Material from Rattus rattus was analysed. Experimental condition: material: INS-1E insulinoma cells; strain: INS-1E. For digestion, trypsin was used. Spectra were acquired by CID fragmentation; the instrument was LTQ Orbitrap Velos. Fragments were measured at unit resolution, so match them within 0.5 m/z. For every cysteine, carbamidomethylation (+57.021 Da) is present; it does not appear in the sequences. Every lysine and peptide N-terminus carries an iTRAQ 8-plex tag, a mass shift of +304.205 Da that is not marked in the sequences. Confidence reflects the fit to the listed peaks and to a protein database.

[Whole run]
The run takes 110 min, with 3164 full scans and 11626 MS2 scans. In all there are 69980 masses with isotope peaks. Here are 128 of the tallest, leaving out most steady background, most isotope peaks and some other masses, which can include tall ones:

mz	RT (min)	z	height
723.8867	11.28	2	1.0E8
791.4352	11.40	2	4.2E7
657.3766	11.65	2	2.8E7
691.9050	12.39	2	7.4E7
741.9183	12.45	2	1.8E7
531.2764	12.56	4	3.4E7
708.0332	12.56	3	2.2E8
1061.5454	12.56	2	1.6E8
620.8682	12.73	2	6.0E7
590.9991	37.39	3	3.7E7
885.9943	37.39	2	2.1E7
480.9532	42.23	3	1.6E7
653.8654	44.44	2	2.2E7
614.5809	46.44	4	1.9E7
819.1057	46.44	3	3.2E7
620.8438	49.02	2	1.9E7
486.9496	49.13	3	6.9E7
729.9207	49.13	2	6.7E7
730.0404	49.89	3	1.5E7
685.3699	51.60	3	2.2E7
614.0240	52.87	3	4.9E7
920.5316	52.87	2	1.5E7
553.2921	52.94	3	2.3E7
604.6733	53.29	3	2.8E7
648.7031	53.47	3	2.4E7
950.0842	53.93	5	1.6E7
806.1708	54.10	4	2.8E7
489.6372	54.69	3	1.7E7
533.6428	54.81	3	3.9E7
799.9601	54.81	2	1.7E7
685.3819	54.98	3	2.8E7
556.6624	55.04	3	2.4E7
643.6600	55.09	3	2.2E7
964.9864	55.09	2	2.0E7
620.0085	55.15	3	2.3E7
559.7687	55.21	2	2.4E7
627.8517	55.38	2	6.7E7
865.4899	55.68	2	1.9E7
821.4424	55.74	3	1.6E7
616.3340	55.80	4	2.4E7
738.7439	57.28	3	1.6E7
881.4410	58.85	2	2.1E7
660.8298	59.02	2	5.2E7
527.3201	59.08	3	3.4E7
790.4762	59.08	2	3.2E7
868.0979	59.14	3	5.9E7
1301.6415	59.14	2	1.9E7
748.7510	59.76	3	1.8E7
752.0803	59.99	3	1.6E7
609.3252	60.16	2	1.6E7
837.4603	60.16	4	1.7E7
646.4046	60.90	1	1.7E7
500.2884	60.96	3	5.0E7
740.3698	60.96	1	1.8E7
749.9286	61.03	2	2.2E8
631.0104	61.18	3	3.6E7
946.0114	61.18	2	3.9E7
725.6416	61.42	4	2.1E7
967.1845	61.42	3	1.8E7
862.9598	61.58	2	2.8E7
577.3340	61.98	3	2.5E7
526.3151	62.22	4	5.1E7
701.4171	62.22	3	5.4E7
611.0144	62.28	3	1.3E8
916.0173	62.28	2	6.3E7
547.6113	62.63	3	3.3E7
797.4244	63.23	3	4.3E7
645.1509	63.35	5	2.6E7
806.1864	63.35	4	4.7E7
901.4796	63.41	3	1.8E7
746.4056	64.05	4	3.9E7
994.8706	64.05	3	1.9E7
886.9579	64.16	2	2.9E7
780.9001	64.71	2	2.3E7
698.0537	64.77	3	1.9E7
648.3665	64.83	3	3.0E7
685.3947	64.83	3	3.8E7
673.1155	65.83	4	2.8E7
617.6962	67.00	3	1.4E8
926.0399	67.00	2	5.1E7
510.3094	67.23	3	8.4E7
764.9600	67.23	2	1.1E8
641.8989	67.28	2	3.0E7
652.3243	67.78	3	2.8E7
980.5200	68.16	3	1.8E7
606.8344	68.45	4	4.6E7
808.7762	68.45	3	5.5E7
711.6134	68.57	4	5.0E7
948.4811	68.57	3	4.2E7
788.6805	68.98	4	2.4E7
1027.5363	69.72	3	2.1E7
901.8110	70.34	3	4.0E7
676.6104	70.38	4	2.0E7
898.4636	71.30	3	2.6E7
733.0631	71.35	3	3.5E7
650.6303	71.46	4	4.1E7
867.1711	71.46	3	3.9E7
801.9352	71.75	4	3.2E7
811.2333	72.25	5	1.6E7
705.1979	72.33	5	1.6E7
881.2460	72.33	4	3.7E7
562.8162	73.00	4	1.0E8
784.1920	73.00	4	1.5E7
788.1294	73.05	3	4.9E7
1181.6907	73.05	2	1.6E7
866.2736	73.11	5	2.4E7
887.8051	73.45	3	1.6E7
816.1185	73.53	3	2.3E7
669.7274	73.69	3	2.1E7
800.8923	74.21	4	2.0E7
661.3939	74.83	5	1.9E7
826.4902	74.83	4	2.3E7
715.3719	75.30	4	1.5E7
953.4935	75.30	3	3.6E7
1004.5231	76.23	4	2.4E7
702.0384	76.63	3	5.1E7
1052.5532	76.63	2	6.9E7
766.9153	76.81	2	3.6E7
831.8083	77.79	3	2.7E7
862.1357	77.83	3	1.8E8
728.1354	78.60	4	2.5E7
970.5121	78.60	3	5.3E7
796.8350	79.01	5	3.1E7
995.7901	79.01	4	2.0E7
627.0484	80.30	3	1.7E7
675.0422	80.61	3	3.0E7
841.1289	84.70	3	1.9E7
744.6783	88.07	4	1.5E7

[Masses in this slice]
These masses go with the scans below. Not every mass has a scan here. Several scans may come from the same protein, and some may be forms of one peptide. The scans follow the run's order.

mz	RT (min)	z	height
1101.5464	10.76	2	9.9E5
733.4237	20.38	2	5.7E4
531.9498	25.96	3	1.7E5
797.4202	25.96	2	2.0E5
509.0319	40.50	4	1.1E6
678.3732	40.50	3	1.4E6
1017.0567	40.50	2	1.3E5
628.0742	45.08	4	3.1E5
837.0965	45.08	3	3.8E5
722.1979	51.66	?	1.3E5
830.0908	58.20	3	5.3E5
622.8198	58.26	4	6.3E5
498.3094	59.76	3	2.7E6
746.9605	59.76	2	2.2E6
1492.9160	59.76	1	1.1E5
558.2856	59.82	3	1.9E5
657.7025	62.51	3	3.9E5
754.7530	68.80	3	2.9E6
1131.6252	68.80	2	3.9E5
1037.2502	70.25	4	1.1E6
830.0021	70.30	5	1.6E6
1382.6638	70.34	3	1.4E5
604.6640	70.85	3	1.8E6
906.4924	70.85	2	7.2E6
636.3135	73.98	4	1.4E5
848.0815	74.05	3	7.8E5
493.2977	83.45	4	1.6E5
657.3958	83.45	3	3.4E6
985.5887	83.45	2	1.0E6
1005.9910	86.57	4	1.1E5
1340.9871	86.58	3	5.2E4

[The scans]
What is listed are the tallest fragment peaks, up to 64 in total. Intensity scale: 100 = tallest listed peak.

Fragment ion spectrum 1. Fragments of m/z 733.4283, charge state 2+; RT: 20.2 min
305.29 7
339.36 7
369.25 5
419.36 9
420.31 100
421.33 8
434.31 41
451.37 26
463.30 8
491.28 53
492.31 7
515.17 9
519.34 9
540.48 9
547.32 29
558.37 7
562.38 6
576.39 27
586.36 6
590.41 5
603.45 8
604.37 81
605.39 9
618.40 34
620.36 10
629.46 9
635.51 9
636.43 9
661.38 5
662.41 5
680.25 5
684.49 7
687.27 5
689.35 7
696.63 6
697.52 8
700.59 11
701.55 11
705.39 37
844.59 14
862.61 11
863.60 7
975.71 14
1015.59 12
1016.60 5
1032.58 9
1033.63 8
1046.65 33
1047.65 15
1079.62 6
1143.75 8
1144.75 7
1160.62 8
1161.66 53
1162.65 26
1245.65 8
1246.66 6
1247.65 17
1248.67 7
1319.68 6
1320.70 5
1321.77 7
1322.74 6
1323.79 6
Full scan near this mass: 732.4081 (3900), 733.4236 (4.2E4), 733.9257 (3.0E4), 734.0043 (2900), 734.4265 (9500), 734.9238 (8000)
Leading candidate: DALEPGQK, 95%
From: Adenine phosphoribosyltransferase (Aprt, P36972, Rattus norvegicus)
Annotated peaks:
420.31 → b(1)
421.33 → b(1) iso1
434.31 → y(1)-NH3
451.37 → y(1)
463.30 → a(2)
491.28 → b(2)
492.31 → b(2) iso1
562.38 → y(2)-NH3
576.39 → a(3)
586.36 → b(3)-H2O
604.37 → b(3)
605.39 → b(3) iso1
618.40 → y(3)-H2O
636.43 → y(3)
844.59 → y(5)-H2O
862.61 → y(5)
863.60 → y(5) iso1
975.71 → y(6)
1015.59 → b(7)
1016.60 → b(7) iso1
1046.65 → y(7)
1047.65 → y(7) iso1

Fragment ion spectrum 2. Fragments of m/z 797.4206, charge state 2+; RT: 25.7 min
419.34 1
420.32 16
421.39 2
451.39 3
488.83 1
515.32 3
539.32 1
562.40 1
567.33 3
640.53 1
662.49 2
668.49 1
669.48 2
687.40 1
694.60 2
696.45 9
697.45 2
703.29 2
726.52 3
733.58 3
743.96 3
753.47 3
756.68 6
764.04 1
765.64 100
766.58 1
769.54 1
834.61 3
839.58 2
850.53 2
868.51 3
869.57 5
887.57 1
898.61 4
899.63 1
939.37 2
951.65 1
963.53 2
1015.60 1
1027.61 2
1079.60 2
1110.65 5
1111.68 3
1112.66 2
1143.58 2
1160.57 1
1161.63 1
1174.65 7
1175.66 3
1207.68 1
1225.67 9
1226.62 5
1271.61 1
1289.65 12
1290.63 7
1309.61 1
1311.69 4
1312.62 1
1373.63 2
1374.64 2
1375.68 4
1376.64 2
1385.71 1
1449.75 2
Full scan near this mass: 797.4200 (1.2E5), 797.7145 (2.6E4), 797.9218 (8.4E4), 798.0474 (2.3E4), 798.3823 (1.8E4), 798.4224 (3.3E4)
Leading candidate: DFETAM[Oxidation]QK, 99%
From: ATPase family AAA domain-containing protein 2 (Atad2, A0A8I5ZNS1, Rattus norvegicus)
Annotated peaks:
420.32 → b(1)
421.39 → b(1) iso1
451.39 → y(1)
567.33 → b(2)
696.45 → b(3)
697.45 → b(3) iso1
726.52 → y(3)
868.51 → b(5)
898.61 → y(5)
899.63 → y(5) iso1
1027.61 → y(6)
1143.58 → b(7)
1174.65 → y(7)
1175.66 → y(7) iso1

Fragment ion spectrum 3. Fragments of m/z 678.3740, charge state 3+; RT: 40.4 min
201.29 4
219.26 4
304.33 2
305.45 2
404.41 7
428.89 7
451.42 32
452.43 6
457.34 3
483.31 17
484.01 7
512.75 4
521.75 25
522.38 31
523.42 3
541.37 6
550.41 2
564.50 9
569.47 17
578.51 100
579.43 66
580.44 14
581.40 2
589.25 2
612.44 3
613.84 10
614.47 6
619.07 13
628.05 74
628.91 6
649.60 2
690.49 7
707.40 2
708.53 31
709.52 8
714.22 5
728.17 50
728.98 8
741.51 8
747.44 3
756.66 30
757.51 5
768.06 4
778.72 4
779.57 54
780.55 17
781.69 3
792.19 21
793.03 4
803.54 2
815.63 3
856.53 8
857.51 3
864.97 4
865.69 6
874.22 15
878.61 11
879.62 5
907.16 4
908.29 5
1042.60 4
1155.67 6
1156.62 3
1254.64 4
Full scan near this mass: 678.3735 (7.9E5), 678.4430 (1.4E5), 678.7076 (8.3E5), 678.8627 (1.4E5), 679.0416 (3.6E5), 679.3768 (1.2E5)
Leading candidate: VHAEN[Deamidated]GELVAEGAK, 98%
From: Dihydropyrimidinase-related protein 5 (Dpysl5, Q9JHU0, Rattus norvegicus)
Annotated peaks:
404.41 → b(1)
428.89 → b(5)++
451.42 → y(1)
452.43 → y(1) iso1
457.34 → b(6)++
521.75 → b(7)++
522.38 → y(2)
541.37 → b(2)
569.47 → b(8)-H2O++
578.51 → b(8)++
579.43 → y(3)
580.44 → y(3) iso1
612.44 → b(3)
619.07 → b(9)-H2O++
628.05 → b(9)++
690.49 → y(4)-H2O
708.53 → y(4)
709.52 → y(4) iso1
728.17 → b(11)++
741.51 → b(4)
756.66 → b(12)++
779.57 → y(5)
780.55 → y(5) iso1
792.19 → b(13)++
815.63 → y(13)++
856.53 → b(5)
857.51 → b(5) iso1
878.61 → y(6)
879.62 → y(6) iso1
1042.60 → b(7)
1155.67 → b(8)
1156.62 → b(8) iso1
1254.64 → b(9)

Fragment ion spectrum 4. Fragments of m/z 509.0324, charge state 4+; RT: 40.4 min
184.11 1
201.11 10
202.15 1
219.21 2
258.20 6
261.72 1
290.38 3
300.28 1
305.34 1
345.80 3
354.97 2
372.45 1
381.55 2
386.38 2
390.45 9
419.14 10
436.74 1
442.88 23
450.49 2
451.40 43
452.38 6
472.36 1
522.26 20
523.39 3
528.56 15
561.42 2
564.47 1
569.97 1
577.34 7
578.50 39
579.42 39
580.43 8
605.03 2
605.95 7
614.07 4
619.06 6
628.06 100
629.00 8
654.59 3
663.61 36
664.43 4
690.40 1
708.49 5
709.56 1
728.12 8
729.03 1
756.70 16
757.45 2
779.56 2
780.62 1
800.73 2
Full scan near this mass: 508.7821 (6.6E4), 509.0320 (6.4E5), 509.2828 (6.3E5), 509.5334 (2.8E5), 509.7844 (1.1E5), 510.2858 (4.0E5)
Same neutral mass as scan 3, at another charge and at about the same time. Shared peaks include scan 3's b(8)++, b(9)++, b(11)++, b(12)++, y(1) and y(4).
Leading candidate: VHAEN[Deamidated]GELVAEGAK, 80%; alternatively anything else, 20%
From: Dihydropyrimidinase-related protein 5 (Dpysl5, Q9JHU0, Rattus norvegicus), if the peptide is right
Annotated peaks:
290.38 → y(3)++
354.97 → y(4)++
390.45 → y(5)++
451.40 → y(1)
452.38 → y(1) iso1
578.50 → b(8)++
619.06 → b(9)-H2O++
628.06 → b(9)++
663.61 → b(10)++
708.49 → y(4)
709.56 → y(4) iso1
728.12 → b(11)++
756.70 → b(12)++

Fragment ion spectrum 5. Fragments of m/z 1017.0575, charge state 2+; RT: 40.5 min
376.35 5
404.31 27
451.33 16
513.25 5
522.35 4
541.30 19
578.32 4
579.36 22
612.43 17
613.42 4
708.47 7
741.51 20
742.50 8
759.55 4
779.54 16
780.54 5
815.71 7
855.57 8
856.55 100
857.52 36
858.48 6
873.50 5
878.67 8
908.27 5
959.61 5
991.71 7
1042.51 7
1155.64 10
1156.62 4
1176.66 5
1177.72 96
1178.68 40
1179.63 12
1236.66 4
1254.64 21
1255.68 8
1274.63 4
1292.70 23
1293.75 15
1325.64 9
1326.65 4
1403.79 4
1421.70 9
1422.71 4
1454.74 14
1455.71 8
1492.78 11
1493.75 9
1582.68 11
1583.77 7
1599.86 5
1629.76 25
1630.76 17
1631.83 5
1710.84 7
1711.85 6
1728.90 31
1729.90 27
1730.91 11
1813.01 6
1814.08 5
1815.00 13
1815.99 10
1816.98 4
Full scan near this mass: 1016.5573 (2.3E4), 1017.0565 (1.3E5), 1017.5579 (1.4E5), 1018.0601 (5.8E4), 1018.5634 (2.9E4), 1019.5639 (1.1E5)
The same neutral mass as scan 3, at another charge and at about the same time. Recurring here: that scan's b(8)++, b(9), y(1), y(2), y(3), y(4), y(5) and y(6).
Leading candidate: VHAEN[Deamidated]GELVAEGAK, 98%
From: Dihydropyrimidinase-related protein 5 (Dpysl5, Q9JHU0, Rattus norvegicus)
Annotated peaks:
376.35 → a(1)
404.31 → b(1)
451.33 → y(1)
513.25 → a(2)
522.35 → y(2)
541.30 → b(2)
578.32 → b(8)++
579.36 → y(3)
612.43 → b(3)
613.42 → b(3) iso1
708.47 → y(4)
741.51 → b(4)
742.50 → b(4) iso1
779.54 → y(5)
780.54 → y(5) iso1
856.55 → b(5)
857.52 → b(5) iso1
878.67 → y(6)
991.71 → y(7)
1042.51 → b(7)
1155.64 → b(8)
1156.62 → b(8) iso1
1177.72 → y(9)
1178.68 → y(9) iso1
1236.66 → b(9)-H2O
1254.64 → b(9)
1255.68 → b(9) iso1
1274.63 → y(10)-H2O
1292.70 → y(10)
1293.75 → y(10) iso1
1325.64 → b(10)
1326.65 → b(10) iso1
1403.79 → y(11)-H2O
1421.70 → y(11)
1422.71 → y(11) iso1
1454.74 → b(11)
1455.71 → b(11) iso1
1492.78 → y(12)
1582.68 → b(13)
1583.77 → b(13) iso1
1629.76 → y(13)
1630.76 → y(13) iso1

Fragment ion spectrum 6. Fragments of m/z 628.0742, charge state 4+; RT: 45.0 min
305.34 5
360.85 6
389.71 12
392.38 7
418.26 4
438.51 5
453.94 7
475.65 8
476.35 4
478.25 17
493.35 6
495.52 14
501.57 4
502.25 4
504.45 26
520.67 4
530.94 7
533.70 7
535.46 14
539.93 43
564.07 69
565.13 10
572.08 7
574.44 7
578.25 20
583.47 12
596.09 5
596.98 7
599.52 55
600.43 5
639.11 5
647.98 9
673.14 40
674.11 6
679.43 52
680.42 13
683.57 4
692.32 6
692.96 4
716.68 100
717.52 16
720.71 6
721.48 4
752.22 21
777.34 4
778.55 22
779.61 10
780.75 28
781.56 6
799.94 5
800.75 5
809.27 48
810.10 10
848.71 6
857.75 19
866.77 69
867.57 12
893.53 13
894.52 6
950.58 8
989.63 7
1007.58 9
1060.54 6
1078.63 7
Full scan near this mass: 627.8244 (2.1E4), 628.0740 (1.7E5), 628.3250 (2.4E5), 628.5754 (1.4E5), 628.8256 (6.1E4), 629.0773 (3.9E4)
Leading candidate: STADVDGGASM[Oxidation]AGYADLKR, 99%
From: Ccdc126 protein (Ccdc126, F7ERE0, Rattus norvegicus)
Annotated peaks:
392.38 → b(1)
478.25 → y(10)+++
493.35 → b(2)
504.45 → b(8)++
535.46 → y(6)++
539.93 → b(9)++ or y(13)+++
564.07 → y(7)++
578.25 → y(14)+++
583.47 → b(10)++
599.52 → y(8)++
647.98 → b(11)-H2O++
673.14 → y(9)++
679.43 → b(4)
680.42 → b(4) iso1
716.68 → y(10)++
752.22 → y(11)++
778.55 → b(5)
779.61 → b(5) iso1
780.75 → y(12)++
809.27 → y(13)++
866.77 → y(14)++
893.53 → b(6)
894.52 → b(6) iso1
950.58 → b(7)
989.63 → b(8)-H2O
1007.58 → b(8)
1060.54 → b(9)-H2O
1078.63 → b(9)

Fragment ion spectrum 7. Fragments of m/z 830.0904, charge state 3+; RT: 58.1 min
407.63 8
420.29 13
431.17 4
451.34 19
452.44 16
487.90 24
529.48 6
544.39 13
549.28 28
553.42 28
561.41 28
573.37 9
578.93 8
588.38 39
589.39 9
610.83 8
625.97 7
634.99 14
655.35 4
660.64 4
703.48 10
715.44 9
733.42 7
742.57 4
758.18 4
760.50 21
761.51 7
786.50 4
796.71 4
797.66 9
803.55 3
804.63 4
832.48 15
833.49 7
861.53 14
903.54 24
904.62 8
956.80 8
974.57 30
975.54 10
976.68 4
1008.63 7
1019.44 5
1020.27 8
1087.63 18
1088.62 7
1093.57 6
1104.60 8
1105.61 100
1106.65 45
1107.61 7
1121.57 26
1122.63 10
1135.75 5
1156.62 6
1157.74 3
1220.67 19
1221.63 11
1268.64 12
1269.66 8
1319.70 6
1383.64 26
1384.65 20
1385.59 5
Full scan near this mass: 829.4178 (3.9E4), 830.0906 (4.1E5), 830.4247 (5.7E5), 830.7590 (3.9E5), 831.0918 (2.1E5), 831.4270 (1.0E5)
Leading candidate: DEPSVAAM[Oxidation]VYPFTGDHK, 99%
From: ATP-citrate synthase (Acly, P16638, Rattus norvegicus)
Annotated peaks:
420.29 → b(1)
451.34 → y(1)
487.90 → b(7)++
549.28 → b(2)
553.42 → y(7)++ or y(12)+++
561.41 → b(8)++
588.38 → y(2)
589.39 → y(2) iso1
610.83 → b(9)++
625.97 → y(8)-H2O++
634.99 → y(8)++
703.48 → y(3)
715.44 → b(4)-H2O
733.42 → b(4)
758.18 → y(10)++
760.50 → y(4)
761.51 → y(4) iso1
832.48 → b(5)
833.49 → b(5) iso1
861.53 → y(5)
903.54 → b(6)
904.62 → b(6) iso1
974.57 → b(7)
975.54 → b(7) iso1
1008.63 → y(6)
1019.44 → b(16)++
1087.63 → y(7)-H2O
1105.61 → y(7)
1106.65 → y(7) iso1
1121.57 → b(8)
1122.63 → b(8) iso1
1220.67 → b(9)
1221.63 → b(9) iso1
1268.64 → y(8)
1269.66 → y(8) iso1
1383.64 → b(10)
1384.65 → b(10) iso1

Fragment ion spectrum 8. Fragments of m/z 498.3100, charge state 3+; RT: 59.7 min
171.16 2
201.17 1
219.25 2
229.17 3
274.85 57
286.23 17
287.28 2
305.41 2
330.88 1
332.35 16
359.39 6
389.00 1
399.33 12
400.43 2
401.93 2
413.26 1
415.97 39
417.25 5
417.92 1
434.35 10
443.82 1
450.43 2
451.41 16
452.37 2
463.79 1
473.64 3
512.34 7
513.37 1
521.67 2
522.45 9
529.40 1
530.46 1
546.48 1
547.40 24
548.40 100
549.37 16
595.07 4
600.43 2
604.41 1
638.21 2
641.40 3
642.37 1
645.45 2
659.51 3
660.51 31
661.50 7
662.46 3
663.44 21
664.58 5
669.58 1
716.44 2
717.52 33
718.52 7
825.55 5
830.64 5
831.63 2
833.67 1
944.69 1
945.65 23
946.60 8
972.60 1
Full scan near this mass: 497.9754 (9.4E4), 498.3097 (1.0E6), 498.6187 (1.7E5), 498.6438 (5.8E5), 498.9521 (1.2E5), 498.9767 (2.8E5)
Leading candidate: EILGLDPK, 99%
From: GDP-fucose protein O-fucosyltransferase 2 (Pofut2, D3ZUN5, Rattus norvegicus)
Annotated peaks:
274.85 → y(2)++
332.35 → y(3)++
359.39 → b(4)++
415.97 → b(5)++
417.25 → y(5)++
434.35 → b(1)
451.41 → y(1)
452.37 → y(1) iso1
547.40 → b(2)
548.40 → y(2)
549.37 → y(2) iso1
660.51 → b(3)
661.50 → b(3) iso1
663.44 → y(3)
664.58 → y(3) iso1
717.52 → b(4)
718.52 → b(4) iso1
830.64 → b(5)
831.63 → b(5) iso1
945.65 → b(6)

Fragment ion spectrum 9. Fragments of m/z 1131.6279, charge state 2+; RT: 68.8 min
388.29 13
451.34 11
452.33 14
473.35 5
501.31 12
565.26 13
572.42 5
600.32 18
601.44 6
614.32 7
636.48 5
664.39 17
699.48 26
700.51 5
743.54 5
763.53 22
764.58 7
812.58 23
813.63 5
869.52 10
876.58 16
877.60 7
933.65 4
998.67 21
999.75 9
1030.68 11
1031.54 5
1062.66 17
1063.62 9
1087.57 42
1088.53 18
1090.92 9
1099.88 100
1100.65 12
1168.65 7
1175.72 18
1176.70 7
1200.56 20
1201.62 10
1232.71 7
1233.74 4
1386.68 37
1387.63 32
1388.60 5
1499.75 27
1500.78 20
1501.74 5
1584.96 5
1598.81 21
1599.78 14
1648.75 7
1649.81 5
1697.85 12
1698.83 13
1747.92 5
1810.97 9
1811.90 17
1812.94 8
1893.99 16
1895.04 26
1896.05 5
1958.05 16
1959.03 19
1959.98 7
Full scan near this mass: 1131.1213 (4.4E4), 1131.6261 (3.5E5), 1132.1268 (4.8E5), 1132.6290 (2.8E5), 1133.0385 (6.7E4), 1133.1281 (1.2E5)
Leading candidate: M[Oxidation]IVVLGEIGGTEEYK, 99%
From: ATP-citrate synthase (Acly, P16638, Rattus norvegicus)
Annotated peaks:
451.34 → y(1)
452.33 → b(1)
565.26 → b(2)
614.32 → y(2)
636.48 → a(3)
664.39 → b(3)
743.54 → y(3)
763.53 → b(4)
764.58 → b(4) iso1
876.58 → b(5)
877.60 → b(5) iso1
933.65 → b(6)
1030.68 → y(6)
1031.54 → y(6) iso1
1062.66 → b(7)
1063.62 → b(7) iso1
1087.57 → y(7)
1088.53 → y(7) iso1
1175.72 → b(8)
1176.70 → b(8) iso1
1200.56 → y(8)
1201.62 → y(8) iso1
1232.71 → b(9)
1233.74 → b(9) iso1
1386.68 → y(10)
1387.63 → y(10) iso1
1499.75 → y(11)
1500.78 → y(11) iso1
1598.81 → y(12)
1599.78 → y(12) iso1
1648.75 → b(13)
1649.81 → b(13) iso1
1697.85 → y(13)
1698.83 → y(13) iso1
1810.97 → y(14)
1811.90 → b(14)
1812.94 → b(14) iso1

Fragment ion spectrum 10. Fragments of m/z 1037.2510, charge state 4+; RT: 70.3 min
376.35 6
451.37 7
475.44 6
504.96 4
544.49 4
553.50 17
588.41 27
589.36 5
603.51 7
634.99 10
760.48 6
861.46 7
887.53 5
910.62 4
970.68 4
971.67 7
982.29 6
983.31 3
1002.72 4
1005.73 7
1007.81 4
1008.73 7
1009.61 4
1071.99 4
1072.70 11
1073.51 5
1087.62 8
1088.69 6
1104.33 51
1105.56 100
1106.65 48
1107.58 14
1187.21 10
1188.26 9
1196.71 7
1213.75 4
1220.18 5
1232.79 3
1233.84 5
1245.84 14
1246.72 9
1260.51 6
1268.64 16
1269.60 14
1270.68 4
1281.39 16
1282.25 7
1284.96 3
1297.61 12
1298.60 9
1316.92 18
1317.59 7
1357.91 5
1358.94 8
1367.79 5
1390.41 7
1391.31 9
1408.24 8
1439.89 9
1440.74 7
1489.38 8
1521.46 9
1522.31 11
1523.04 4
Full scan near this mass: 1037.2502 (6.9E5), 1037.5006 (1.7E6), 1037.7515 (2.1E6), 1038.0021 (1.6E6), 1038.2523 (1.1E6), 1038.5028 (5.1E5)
Compared with scan 7, the neutral mass is about 1657.73 Da heavier. Recurring here: scan 7's y(1), y(2), y(4), y(5), y(7), y(8) and y(8)++. Moved by the same mass, divided by the ion's charge: that scan's b(7)++ to 1316.92 (b(21)++ here), b(8)++ to 1390.41 (b(22)++ here), b(9)++ to 1439.89 (b(23)++ here).
Leading candidate: AVQGM[Oxidation]LDFDYVCSRDEPSVAAM[Oxidation]VYPFTGDHK, 99%
From: ATP-citrate synthase (Acly, P16638, Rattus norvegicus)
Annotated peaks:
376.35 → b(1)
451.37 → y(1)
475.44 → b(2)
504.96 → y(6)++
553.50 → y(7)++
588.41 → y(2)
589.36 → y(2) iso1
603.51 → b(3)
634.99 → y(8)++
760.48 → y(4)
861.46 → y(5)
970.68 → y(15)++
1087.62 → y(7)-H2O
1088.69 → y(7)-H2O iso1
1104.33 → b(16)++
1105.56 → y(7)
1106.65 → y(7) iso1
1187.21 → b(18)-H2O++
1245.84 → b(19)++
1268.64 → y(8)
1269.60 → y(8) iso1
1281.39 → b(20)++
1297.61 → b(9)
1298.60 → b(9) iso1
1316.92 → b(21)++
1367.79 → y(9)
1390.41 → b(22)++
1439.89 → b(23)++
1521.46 → b(24)++

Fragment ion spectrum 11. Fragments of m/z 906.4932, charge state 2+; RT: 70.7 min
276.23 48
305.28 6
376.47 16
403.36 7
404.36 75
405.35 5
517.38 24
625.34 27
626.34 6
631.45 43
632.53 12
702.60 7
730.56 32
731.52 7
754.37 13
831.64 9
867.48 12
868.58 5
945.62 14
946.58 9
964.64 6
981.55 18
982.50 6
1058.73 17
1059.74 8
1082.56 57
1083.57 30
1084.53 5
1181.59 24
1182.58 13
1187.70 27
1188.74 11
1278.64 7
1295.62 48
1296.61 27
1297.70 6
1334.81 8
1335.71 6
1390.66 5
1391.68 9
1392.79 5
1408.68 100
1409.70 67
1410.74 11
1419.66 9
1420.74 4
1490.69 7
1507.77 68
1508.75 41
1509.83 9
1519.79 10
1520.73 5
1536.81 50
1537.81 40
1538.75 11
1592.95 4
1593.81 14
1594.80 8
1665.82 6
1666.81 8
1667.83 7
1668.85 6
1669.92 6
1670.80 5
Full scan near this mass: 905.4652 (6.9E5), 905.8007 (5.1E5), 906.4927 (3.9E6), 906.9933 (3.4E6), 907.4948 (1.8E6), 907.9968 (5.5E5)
Leading candidate: VLNVTNLEFSDTR, 99%
From: Lysine-specific demethylase PHF2 (Phf2, A0A8I5ZVJ1, Rattus norvegicus)
Annotated peaks:
276.23 → y(2)
376.47 → a(1)
404.36 → b(1)
405.35 → b(1) iso1
517.38 → b(2)
625.34 → y(5)
626.34 → y(5) iso1
631.45 → b(3)
632.53 → b(3) iso1
702.60 → a(4)
730.56 → b(4)
731.52 → b(4) iso1
754.37 → y(6)
831.64 → b(5)
867.48 → y(7)
868.58 → y(7) iso1
945.62 → b(6)
946.58 → b(6) iso1
981.55 → y(8)
982.50 → y(8) iso1
1058.73 → b(7)
1059.74 → b(7) iso1
1082.56 → y(9)
1083.57 → y(9) iso1
1181.59 → y(10)
1182.58 → y(10) iso1
1187.70 → b(8)
1188.74 → b(8) iso1
1278.64 → y(11)-NH3
1295.62 → y(11)
1296.61 → y(11) iso1
1334.81 → b(9)
1335.71 → b(9) iso1
1390.66 → y(12)-H2O
1391.68 → y(12)-NH3
1392.79 → y(12)-NH3 iso1
1408.68 → y(12)
1409.70 → y(12) iso1
1519.79 → b(11)-NH3
1520.73 → b(11)-NH3 iso1
1536.81 → b(11)
1537.81 → b(11) iso1

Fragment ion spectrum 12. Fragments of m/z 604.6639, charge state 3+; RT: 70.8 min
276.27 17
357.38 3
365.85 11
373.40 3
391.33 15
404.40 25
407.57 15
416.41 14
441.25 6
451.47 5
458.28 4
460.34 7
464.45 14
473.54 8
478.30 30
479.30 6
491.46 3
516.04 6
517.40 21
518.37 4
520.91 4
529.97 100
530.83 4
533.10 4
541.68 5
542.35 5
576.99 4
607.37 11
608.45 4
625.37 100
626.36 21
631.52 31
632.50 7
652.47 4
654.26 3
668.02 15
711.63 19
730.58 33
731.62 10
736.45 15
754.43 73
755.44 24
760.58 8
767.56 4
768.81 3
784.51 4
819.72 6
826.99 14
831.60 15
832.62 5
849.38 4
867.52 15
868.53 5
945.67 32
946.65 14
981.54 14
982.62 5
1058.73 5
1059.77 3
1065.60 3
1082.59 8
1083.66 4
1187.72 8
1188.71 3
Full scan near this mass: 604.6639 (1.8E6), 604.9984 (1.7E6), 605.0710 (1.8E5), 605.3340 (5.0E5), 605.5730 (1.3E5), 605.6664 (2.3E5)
The same neutral mass as scan 11, in a different charge state and at about the same time. The peaks in common include scan 11's b(7), b(8), y(2), y(5), y(6), y(7), y(8) and y(9).
Leading candidate: VLNVTNLEFSDTR, 99%
From: Lysine-specific demethylase PHF2 (Phf2, A0A8I5ZVJ1, Rattus norvegicus)
Annotated peaks:
276.27 → y(2)
365.85 → b(4)++
391.33 → y(3)
404.40 → b(1)
416.41 → b(5)++
460.34 → y(4)-H2O
464.45 → b(6)-H2O++
473.54 → b(6)++
478.30 → y(4)
479.30 → y(4) iso1
491.46 → y(8)++
517.40 → b(2)
518.37 → b(2) iso1
520.91 → b(7)-H2O++
529.97 → b(7)++
607.37 → y(5)-H2O
625.37 → y(5)
626.36 → y(5) iso1
631.52 → b(3)
632.50 → b(3) iso1
668.02 → b(9)++
711.63 → b(10)++
730.58 → b(4)
731.62 → b(4) iso1
736.45 → y(6)-H2O
754.43 → y(6)
755.44 → y(6) iso1
819.72 → b(12)++
831.60 → b(5)
832.62 → b(5) iso1
867.52 → y(7)
868.53 → y(7) iso1
945.67 → b(6)
946.65 → b(6) iso1
981.54 → y(8)
982.62 → y(8) iso1
1058.73 → b(7)
1059.77 → b(7) iso1
1065.60 → y(9)-NH3
1082.59 → y(9)
1083.66 → y(9) iso1
1187.72 → b(8)
1188.71 → b(8) iso1

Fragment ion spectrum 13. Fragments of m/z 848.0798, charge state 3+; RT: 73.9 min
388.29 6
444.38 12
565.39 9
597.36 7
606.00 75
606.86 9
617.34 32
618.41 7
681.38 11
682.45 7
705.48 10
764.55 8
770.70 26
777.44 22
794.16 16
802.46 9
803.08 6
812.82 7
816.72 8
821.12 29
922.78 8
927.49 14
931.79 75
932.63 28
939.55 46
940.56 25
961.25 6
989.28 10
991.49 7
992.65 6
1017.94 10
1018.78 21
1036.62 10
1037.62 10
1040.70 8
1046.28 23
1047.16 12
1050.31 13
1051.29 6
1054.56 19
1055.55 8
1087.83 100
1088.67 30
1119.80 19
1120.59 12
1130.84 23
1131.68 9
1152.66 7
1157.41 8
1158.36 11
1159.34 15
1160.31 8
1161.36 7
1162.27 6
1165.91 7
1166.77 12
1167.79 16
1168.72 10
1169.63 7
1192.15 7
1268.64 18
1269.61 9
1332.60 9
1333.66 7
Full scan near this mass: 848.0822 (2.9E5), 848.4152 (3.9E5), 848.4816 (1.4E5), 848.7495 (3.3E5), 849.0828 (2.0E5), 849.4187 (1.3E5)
Leading candidate: M[Oxidation]NDFYILDRDSFFNPATR, 99%
From: Anoctamin (Ano6, A0A8I6AA94, Rattus norvegicus)
Annotated peaks:
444.38 → y(4)
606.00 → y(10)++
681.38 → b(3)
682.45 → b(3) iso1
705.48 → y(6)
802.46 → b(10)++
931.79 → y(15)++
939.55 → y(8)
940.56 → y(8) iso1
989.28 → y(16)++
991.49 → b(5)
1046.28 → y(17)++
1050.31 → b(14)++
1054.56 → y(9)
1055.55 → y(9) iso1
1332.60 → b(8)
1333.66 → b(8) iso1

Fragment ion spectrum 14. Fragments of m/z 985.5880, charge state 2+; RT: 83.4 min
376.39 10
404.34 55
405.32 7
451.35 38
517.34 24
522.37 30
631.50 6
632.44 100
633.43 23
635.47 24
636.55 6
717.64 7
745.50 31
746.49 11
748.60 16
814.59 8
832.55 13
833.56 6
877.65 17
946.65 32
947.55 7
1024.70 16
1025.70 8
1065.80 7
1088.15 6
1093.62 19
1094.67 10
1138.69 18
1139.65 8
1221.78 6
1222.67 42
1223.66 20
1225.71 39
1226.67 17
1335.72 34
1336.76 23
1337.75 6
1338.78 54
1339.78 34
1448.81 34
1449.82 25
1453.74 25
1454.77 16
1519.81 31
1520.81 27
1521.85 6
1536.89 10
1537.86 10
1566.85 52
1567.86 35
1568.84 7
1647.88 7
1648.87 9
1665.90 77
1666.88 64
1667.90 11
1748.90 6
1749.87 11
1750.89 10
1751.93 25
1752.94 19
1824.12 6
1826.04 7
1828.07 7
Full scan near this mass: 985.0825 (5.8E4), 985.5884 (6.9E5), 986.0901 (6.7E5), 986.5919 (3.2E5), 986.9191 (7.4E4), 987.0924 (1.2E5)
Leading candidate: VLDLSNFEILAK, 99%
From: Dual E2 ubiquitin-conjugating enzyme/E3 ubiquitin-protein ligase BIRC6 (Birc6, A0A0G2JZ53, Rattus norvegicus)
Annotated peaks:
376.39 → a(1)
404.34 → b(1)
405.32 → b(1) iso1
451.35 → y(1)
517.34 → b(2)
522.37 → y(2)
632.44 → b(3)
633.43 → b(3) iso1
635.47 → y(3)
636.55 → y(3) iso1
717.64 → a(4)
745.50 → b(4)
746.49 → b(4) iso1
748.60 → y(4)
814.59 → b(5)-H2O
832.55 → b(5)
833.56 → b(5) iso1
877.65 → y(5)
946.65 → b(6)
947.55 → b(6) iso1
1024.70 → y(6)
1025.70 → y(6) iso1
1093.62 → b(7)
1094.67 → b(7) iso1
1138.69 → y(7)
1139.65 → y(7) iso1
1222.67 → b(8)
1223.66 → b(8) iso1
1225.71 → y(8)
1226.67 → y(8) iso1
1335.72 → b(9)
1336.76 → b(9) iso1
1338.78 → y(9)
1339.78 → y(9) iso1
1448.81 → b(10)
1449.82 → b(10) iso1
1453.74 → y(10)
1454.77 → y(10) iso1
1519.81 → b(11)
1520.81 → b(11) iso1
1566.85 → y(11)
1567.86 → y(11) iso1

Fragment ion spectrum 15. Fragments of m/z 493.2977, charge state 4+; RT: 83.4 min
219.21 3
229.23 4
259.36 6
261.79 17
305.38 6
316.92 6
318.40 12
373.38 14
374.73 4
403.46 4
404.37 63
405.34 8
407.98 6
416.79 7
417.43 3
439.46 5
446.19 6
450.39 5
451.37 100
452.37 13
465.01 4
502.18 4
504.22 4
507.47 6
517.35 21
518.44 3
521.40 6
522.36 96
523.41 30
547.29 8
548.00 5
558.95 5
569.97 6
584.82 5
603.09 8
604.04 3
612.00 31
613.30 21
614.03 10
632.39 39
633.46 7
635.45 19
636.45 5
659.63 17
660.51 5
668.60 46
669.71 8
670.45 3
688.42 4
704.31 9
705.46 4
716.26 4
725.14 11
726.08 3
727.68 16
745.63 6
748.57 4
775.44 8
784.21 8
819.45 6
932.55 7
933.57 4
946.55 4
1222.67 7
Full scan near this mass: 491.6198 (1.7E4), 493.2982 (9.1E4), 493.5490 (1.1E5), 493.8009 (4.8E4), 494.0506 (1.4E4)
The same neutral mass as scan 14, in a different charge state and at about the same time. Shared peaks include scan 14's b(3), b(4), b(6), b(8), y(1), y(2), y(3) and y(4).
Leading candidate: VLDLSNFEILAK, 99%
From: Dual E2 ubiquitin-conjugating enzyme/E3 ubiquitin-protein ligase BIRC6 (Birc6, A0A0G2JZ53, Rattus norvegicus)
Annotated peaks:
261.79 → y(2)++
318.40 → y(3)++
373.38 → b(4)++
374.73 → y(4)++
404.37 → b(1)
405.34 → b(1) iso1
451.37 → y(1)
452.37 → y(1) iso1
517.35 → b(2)
518.44 → b(2) iso1
522.36 → y(2)
523.41 → y(2) iso1
547.29 → b(7)++
569.97 → y(7)++
612.00 → b(8)++
613.30 → y(8)++
632.39 → b(3)
633.46 → b(3) iso1
635.45 → y(3)
636.45 → y(3) iso1
659.63 → b(9)-H2O++
668.60 → b(9)++
725.14 → b(10)++
727.68 → y(10)++
745.63 → b(4)
748.57 → y(4)
784.21 → y(11)++
946.55 → b(6)
1222.67 → b(8)

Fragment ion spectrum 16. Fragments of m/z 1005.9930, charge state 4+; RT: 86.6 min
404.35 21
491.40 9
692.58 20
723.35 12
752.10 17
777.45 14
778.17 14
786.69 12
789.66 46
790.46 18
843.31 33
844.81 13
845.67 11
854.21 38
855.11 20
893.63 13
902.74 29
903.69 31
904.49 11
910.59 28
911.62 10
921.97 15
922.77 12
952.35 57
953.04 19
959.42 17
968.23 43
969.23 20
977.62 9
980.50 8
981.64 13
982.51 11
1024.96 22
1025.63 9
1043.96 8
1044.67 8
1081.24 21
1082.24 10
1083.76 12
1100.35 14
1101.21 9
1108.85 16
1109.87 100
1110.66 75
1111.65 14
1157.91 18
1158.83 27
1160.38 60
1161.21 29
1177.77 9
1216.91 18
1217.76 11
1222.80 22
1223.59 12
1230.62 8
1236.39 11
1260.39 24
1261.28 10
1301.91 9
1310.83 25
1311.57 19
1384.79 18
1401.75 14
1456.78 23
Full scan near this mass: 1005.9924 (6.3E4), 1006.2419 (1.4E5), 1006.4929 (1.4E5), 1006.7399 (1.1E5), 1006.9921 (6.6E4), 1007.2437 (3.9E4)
Leading candidate: VSSCTAAEGSFTSLTGLLEVEPLHFTCVSTSDGTR, 99%
From: Dual E2 ubiquitin-conjugating enzyme/E3 ubiquitin-protein ligase BIRC6 (Birc6, A0A0G2JZ53, Rattus norvegicus)
Annotated peaks:
404.35 → b(1)
491.40 → b(2)
723.35 → y(7)
789.66 → y(14)++
854.21 → y(15)++
903.69 → y(16)++
910.59 → b(6)
911.62 → b(6) iso1
952.35 → y(26)+++
968.23 → y(17)++
981.64 → b(7)
1024.96 → y(18)++
1043.96 → b(18)++
1081.24 → y(19)++
1108.85 → b(19)++
1109.87 → y(20)++
1160.38 → y(21)++
1177.77 → y(33)+++
1216.91 → y(22)++
1222.80 → b(21)++
1230.62 → y(11)
1260.39 → y(23)++
1310.83 → y(24)++
1401.75 → b(11)

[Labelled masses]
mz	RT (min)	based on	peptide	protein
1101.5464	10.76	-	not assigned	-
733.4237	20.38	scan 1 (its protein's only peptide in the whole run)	DALEPGQK	Aprt (rests on one peptide)
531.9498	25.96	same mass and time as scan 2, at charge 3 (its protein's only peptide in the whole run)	DFETAM[Oxidation]QK	Atad2 (rests on one peptide)
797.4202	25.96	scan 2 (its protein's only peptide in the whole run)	DFETAM[Oxidation]QK	Atad2 (rests on one peptide)
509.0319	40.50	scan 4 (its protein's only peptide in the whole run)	VHAEN[Deamidated]GELVAEGAK (uncertain)	Dpysl5, if the peptide is right (rests on one peptide)
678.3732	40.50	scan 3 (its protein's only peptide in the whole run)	VHAEN[Deamidated]GELVAEGAK	Dpysl5 (rests on one peptide)
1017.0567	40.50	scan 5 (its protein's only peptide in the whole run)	VHAEN[Deamidated]GELVAEGAK	Dpysl5 (rests on one peptide)
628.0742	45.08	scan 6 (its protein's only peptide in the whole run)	STADVDGGASM[Oxidation]AGYADLKR	Ccdc126 (rests on one peptide)
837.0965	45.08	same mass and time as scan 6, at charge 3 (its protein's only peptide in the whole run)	STADVDGGASM[Oxidation]AGYADLKR	Ccdc126 (rests on one peptide)
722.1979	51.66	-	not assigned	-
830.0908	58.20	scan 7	DEPSVAAM[Oxidation]VYPFTGDHK	Acly
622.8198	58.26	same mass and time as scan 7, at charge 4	DEPSVAAM[Oxidation]VYPFTGDHK	Acly
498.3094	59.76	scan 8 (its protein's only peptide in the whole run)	EILGLDPK	Pofut2 (rests on one peptide)
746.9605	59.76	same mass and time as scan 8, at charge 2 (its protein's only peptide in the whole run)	EILGLDPK	Pofut2 (rests on one peptide)
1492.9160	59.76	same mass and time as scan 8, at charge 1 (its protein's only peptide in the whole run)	EILGLDPK	Pofut2 (rests on one peptide)
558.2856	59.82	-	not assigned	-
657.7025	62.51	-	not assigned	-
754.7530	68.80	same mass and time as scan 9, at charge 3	M[Oxidation]IVVLGEIGGTEEYK	Acly
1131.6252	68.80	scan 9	M[Oxidation]IVVLGEIGGTEEYK	Acly
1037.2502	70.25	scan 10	AVQGM[Oxidation]LDFDYVCSRDEPSVAAM[Oxidation]VYPFTGDHK	Acly
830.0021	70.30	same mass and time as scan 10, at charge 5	AVQGM[Oxidation]LDFDYVCSRDEPSVAAM[Oxidation]VYPFTGDHK	Acly
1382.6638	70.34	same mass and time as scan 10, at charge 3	AVQGM[Oxidation]LDFDYVCSRDEPSVAAM[Oxidation]VYPFTGDHK	Acly
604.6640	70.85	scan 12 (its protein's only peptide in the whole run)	VLNVTNLEFSDTR	Phf2 (rests on one peptide)
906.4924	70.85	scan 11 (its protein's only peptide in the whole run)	VLNVTNLEFSDTR	Phf2 (rests on one peptide)
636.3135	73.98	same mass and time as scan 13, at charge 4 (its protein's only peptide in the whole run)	M[Oxidation]NDFYILDRDSFFNPATR	Ano6 (rests on one peptide)
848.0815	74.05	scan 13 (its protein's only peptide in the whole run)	M[Oxidation]NDFYILDRDSFFNPATR	Ano6 (rests on one peptide)
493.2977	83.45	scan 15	VLDLSNFEILAK	Birc6
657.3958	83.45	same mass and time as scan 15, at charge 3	VLDLSNFEILAK	Birc6
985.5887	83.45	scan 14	VLDLSNFEILAK	Birc6
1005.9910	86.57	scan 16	VSSCTAAEGSFTSLTGLLEVEPLHFTCVSTSDGTR	Birc6
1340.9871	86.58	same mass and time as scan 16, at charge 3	VSSCTAAEGSFTSLTGLLEVEPLHFTCVSTSDGTR	Birc6

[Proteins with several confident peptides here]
- Scans 7, 9 and 10: 3 peptides of ATP-citrate synthase (Acly, P16638, Rattus norvegicus). These scans cover residues 507-537 and 711-725 of its 1100 residues.
- Scans 14, 15 and 16: 2 peptides of Dual E2 ubiquitin-conjugating enzyme/E3 ubiquitin-protein ligase BIRC6 (Birc6, A0A0G2JZ53, Rattus norvegicus). These scans cover residues 974-985 and 1618-1652 of its 4949 residues.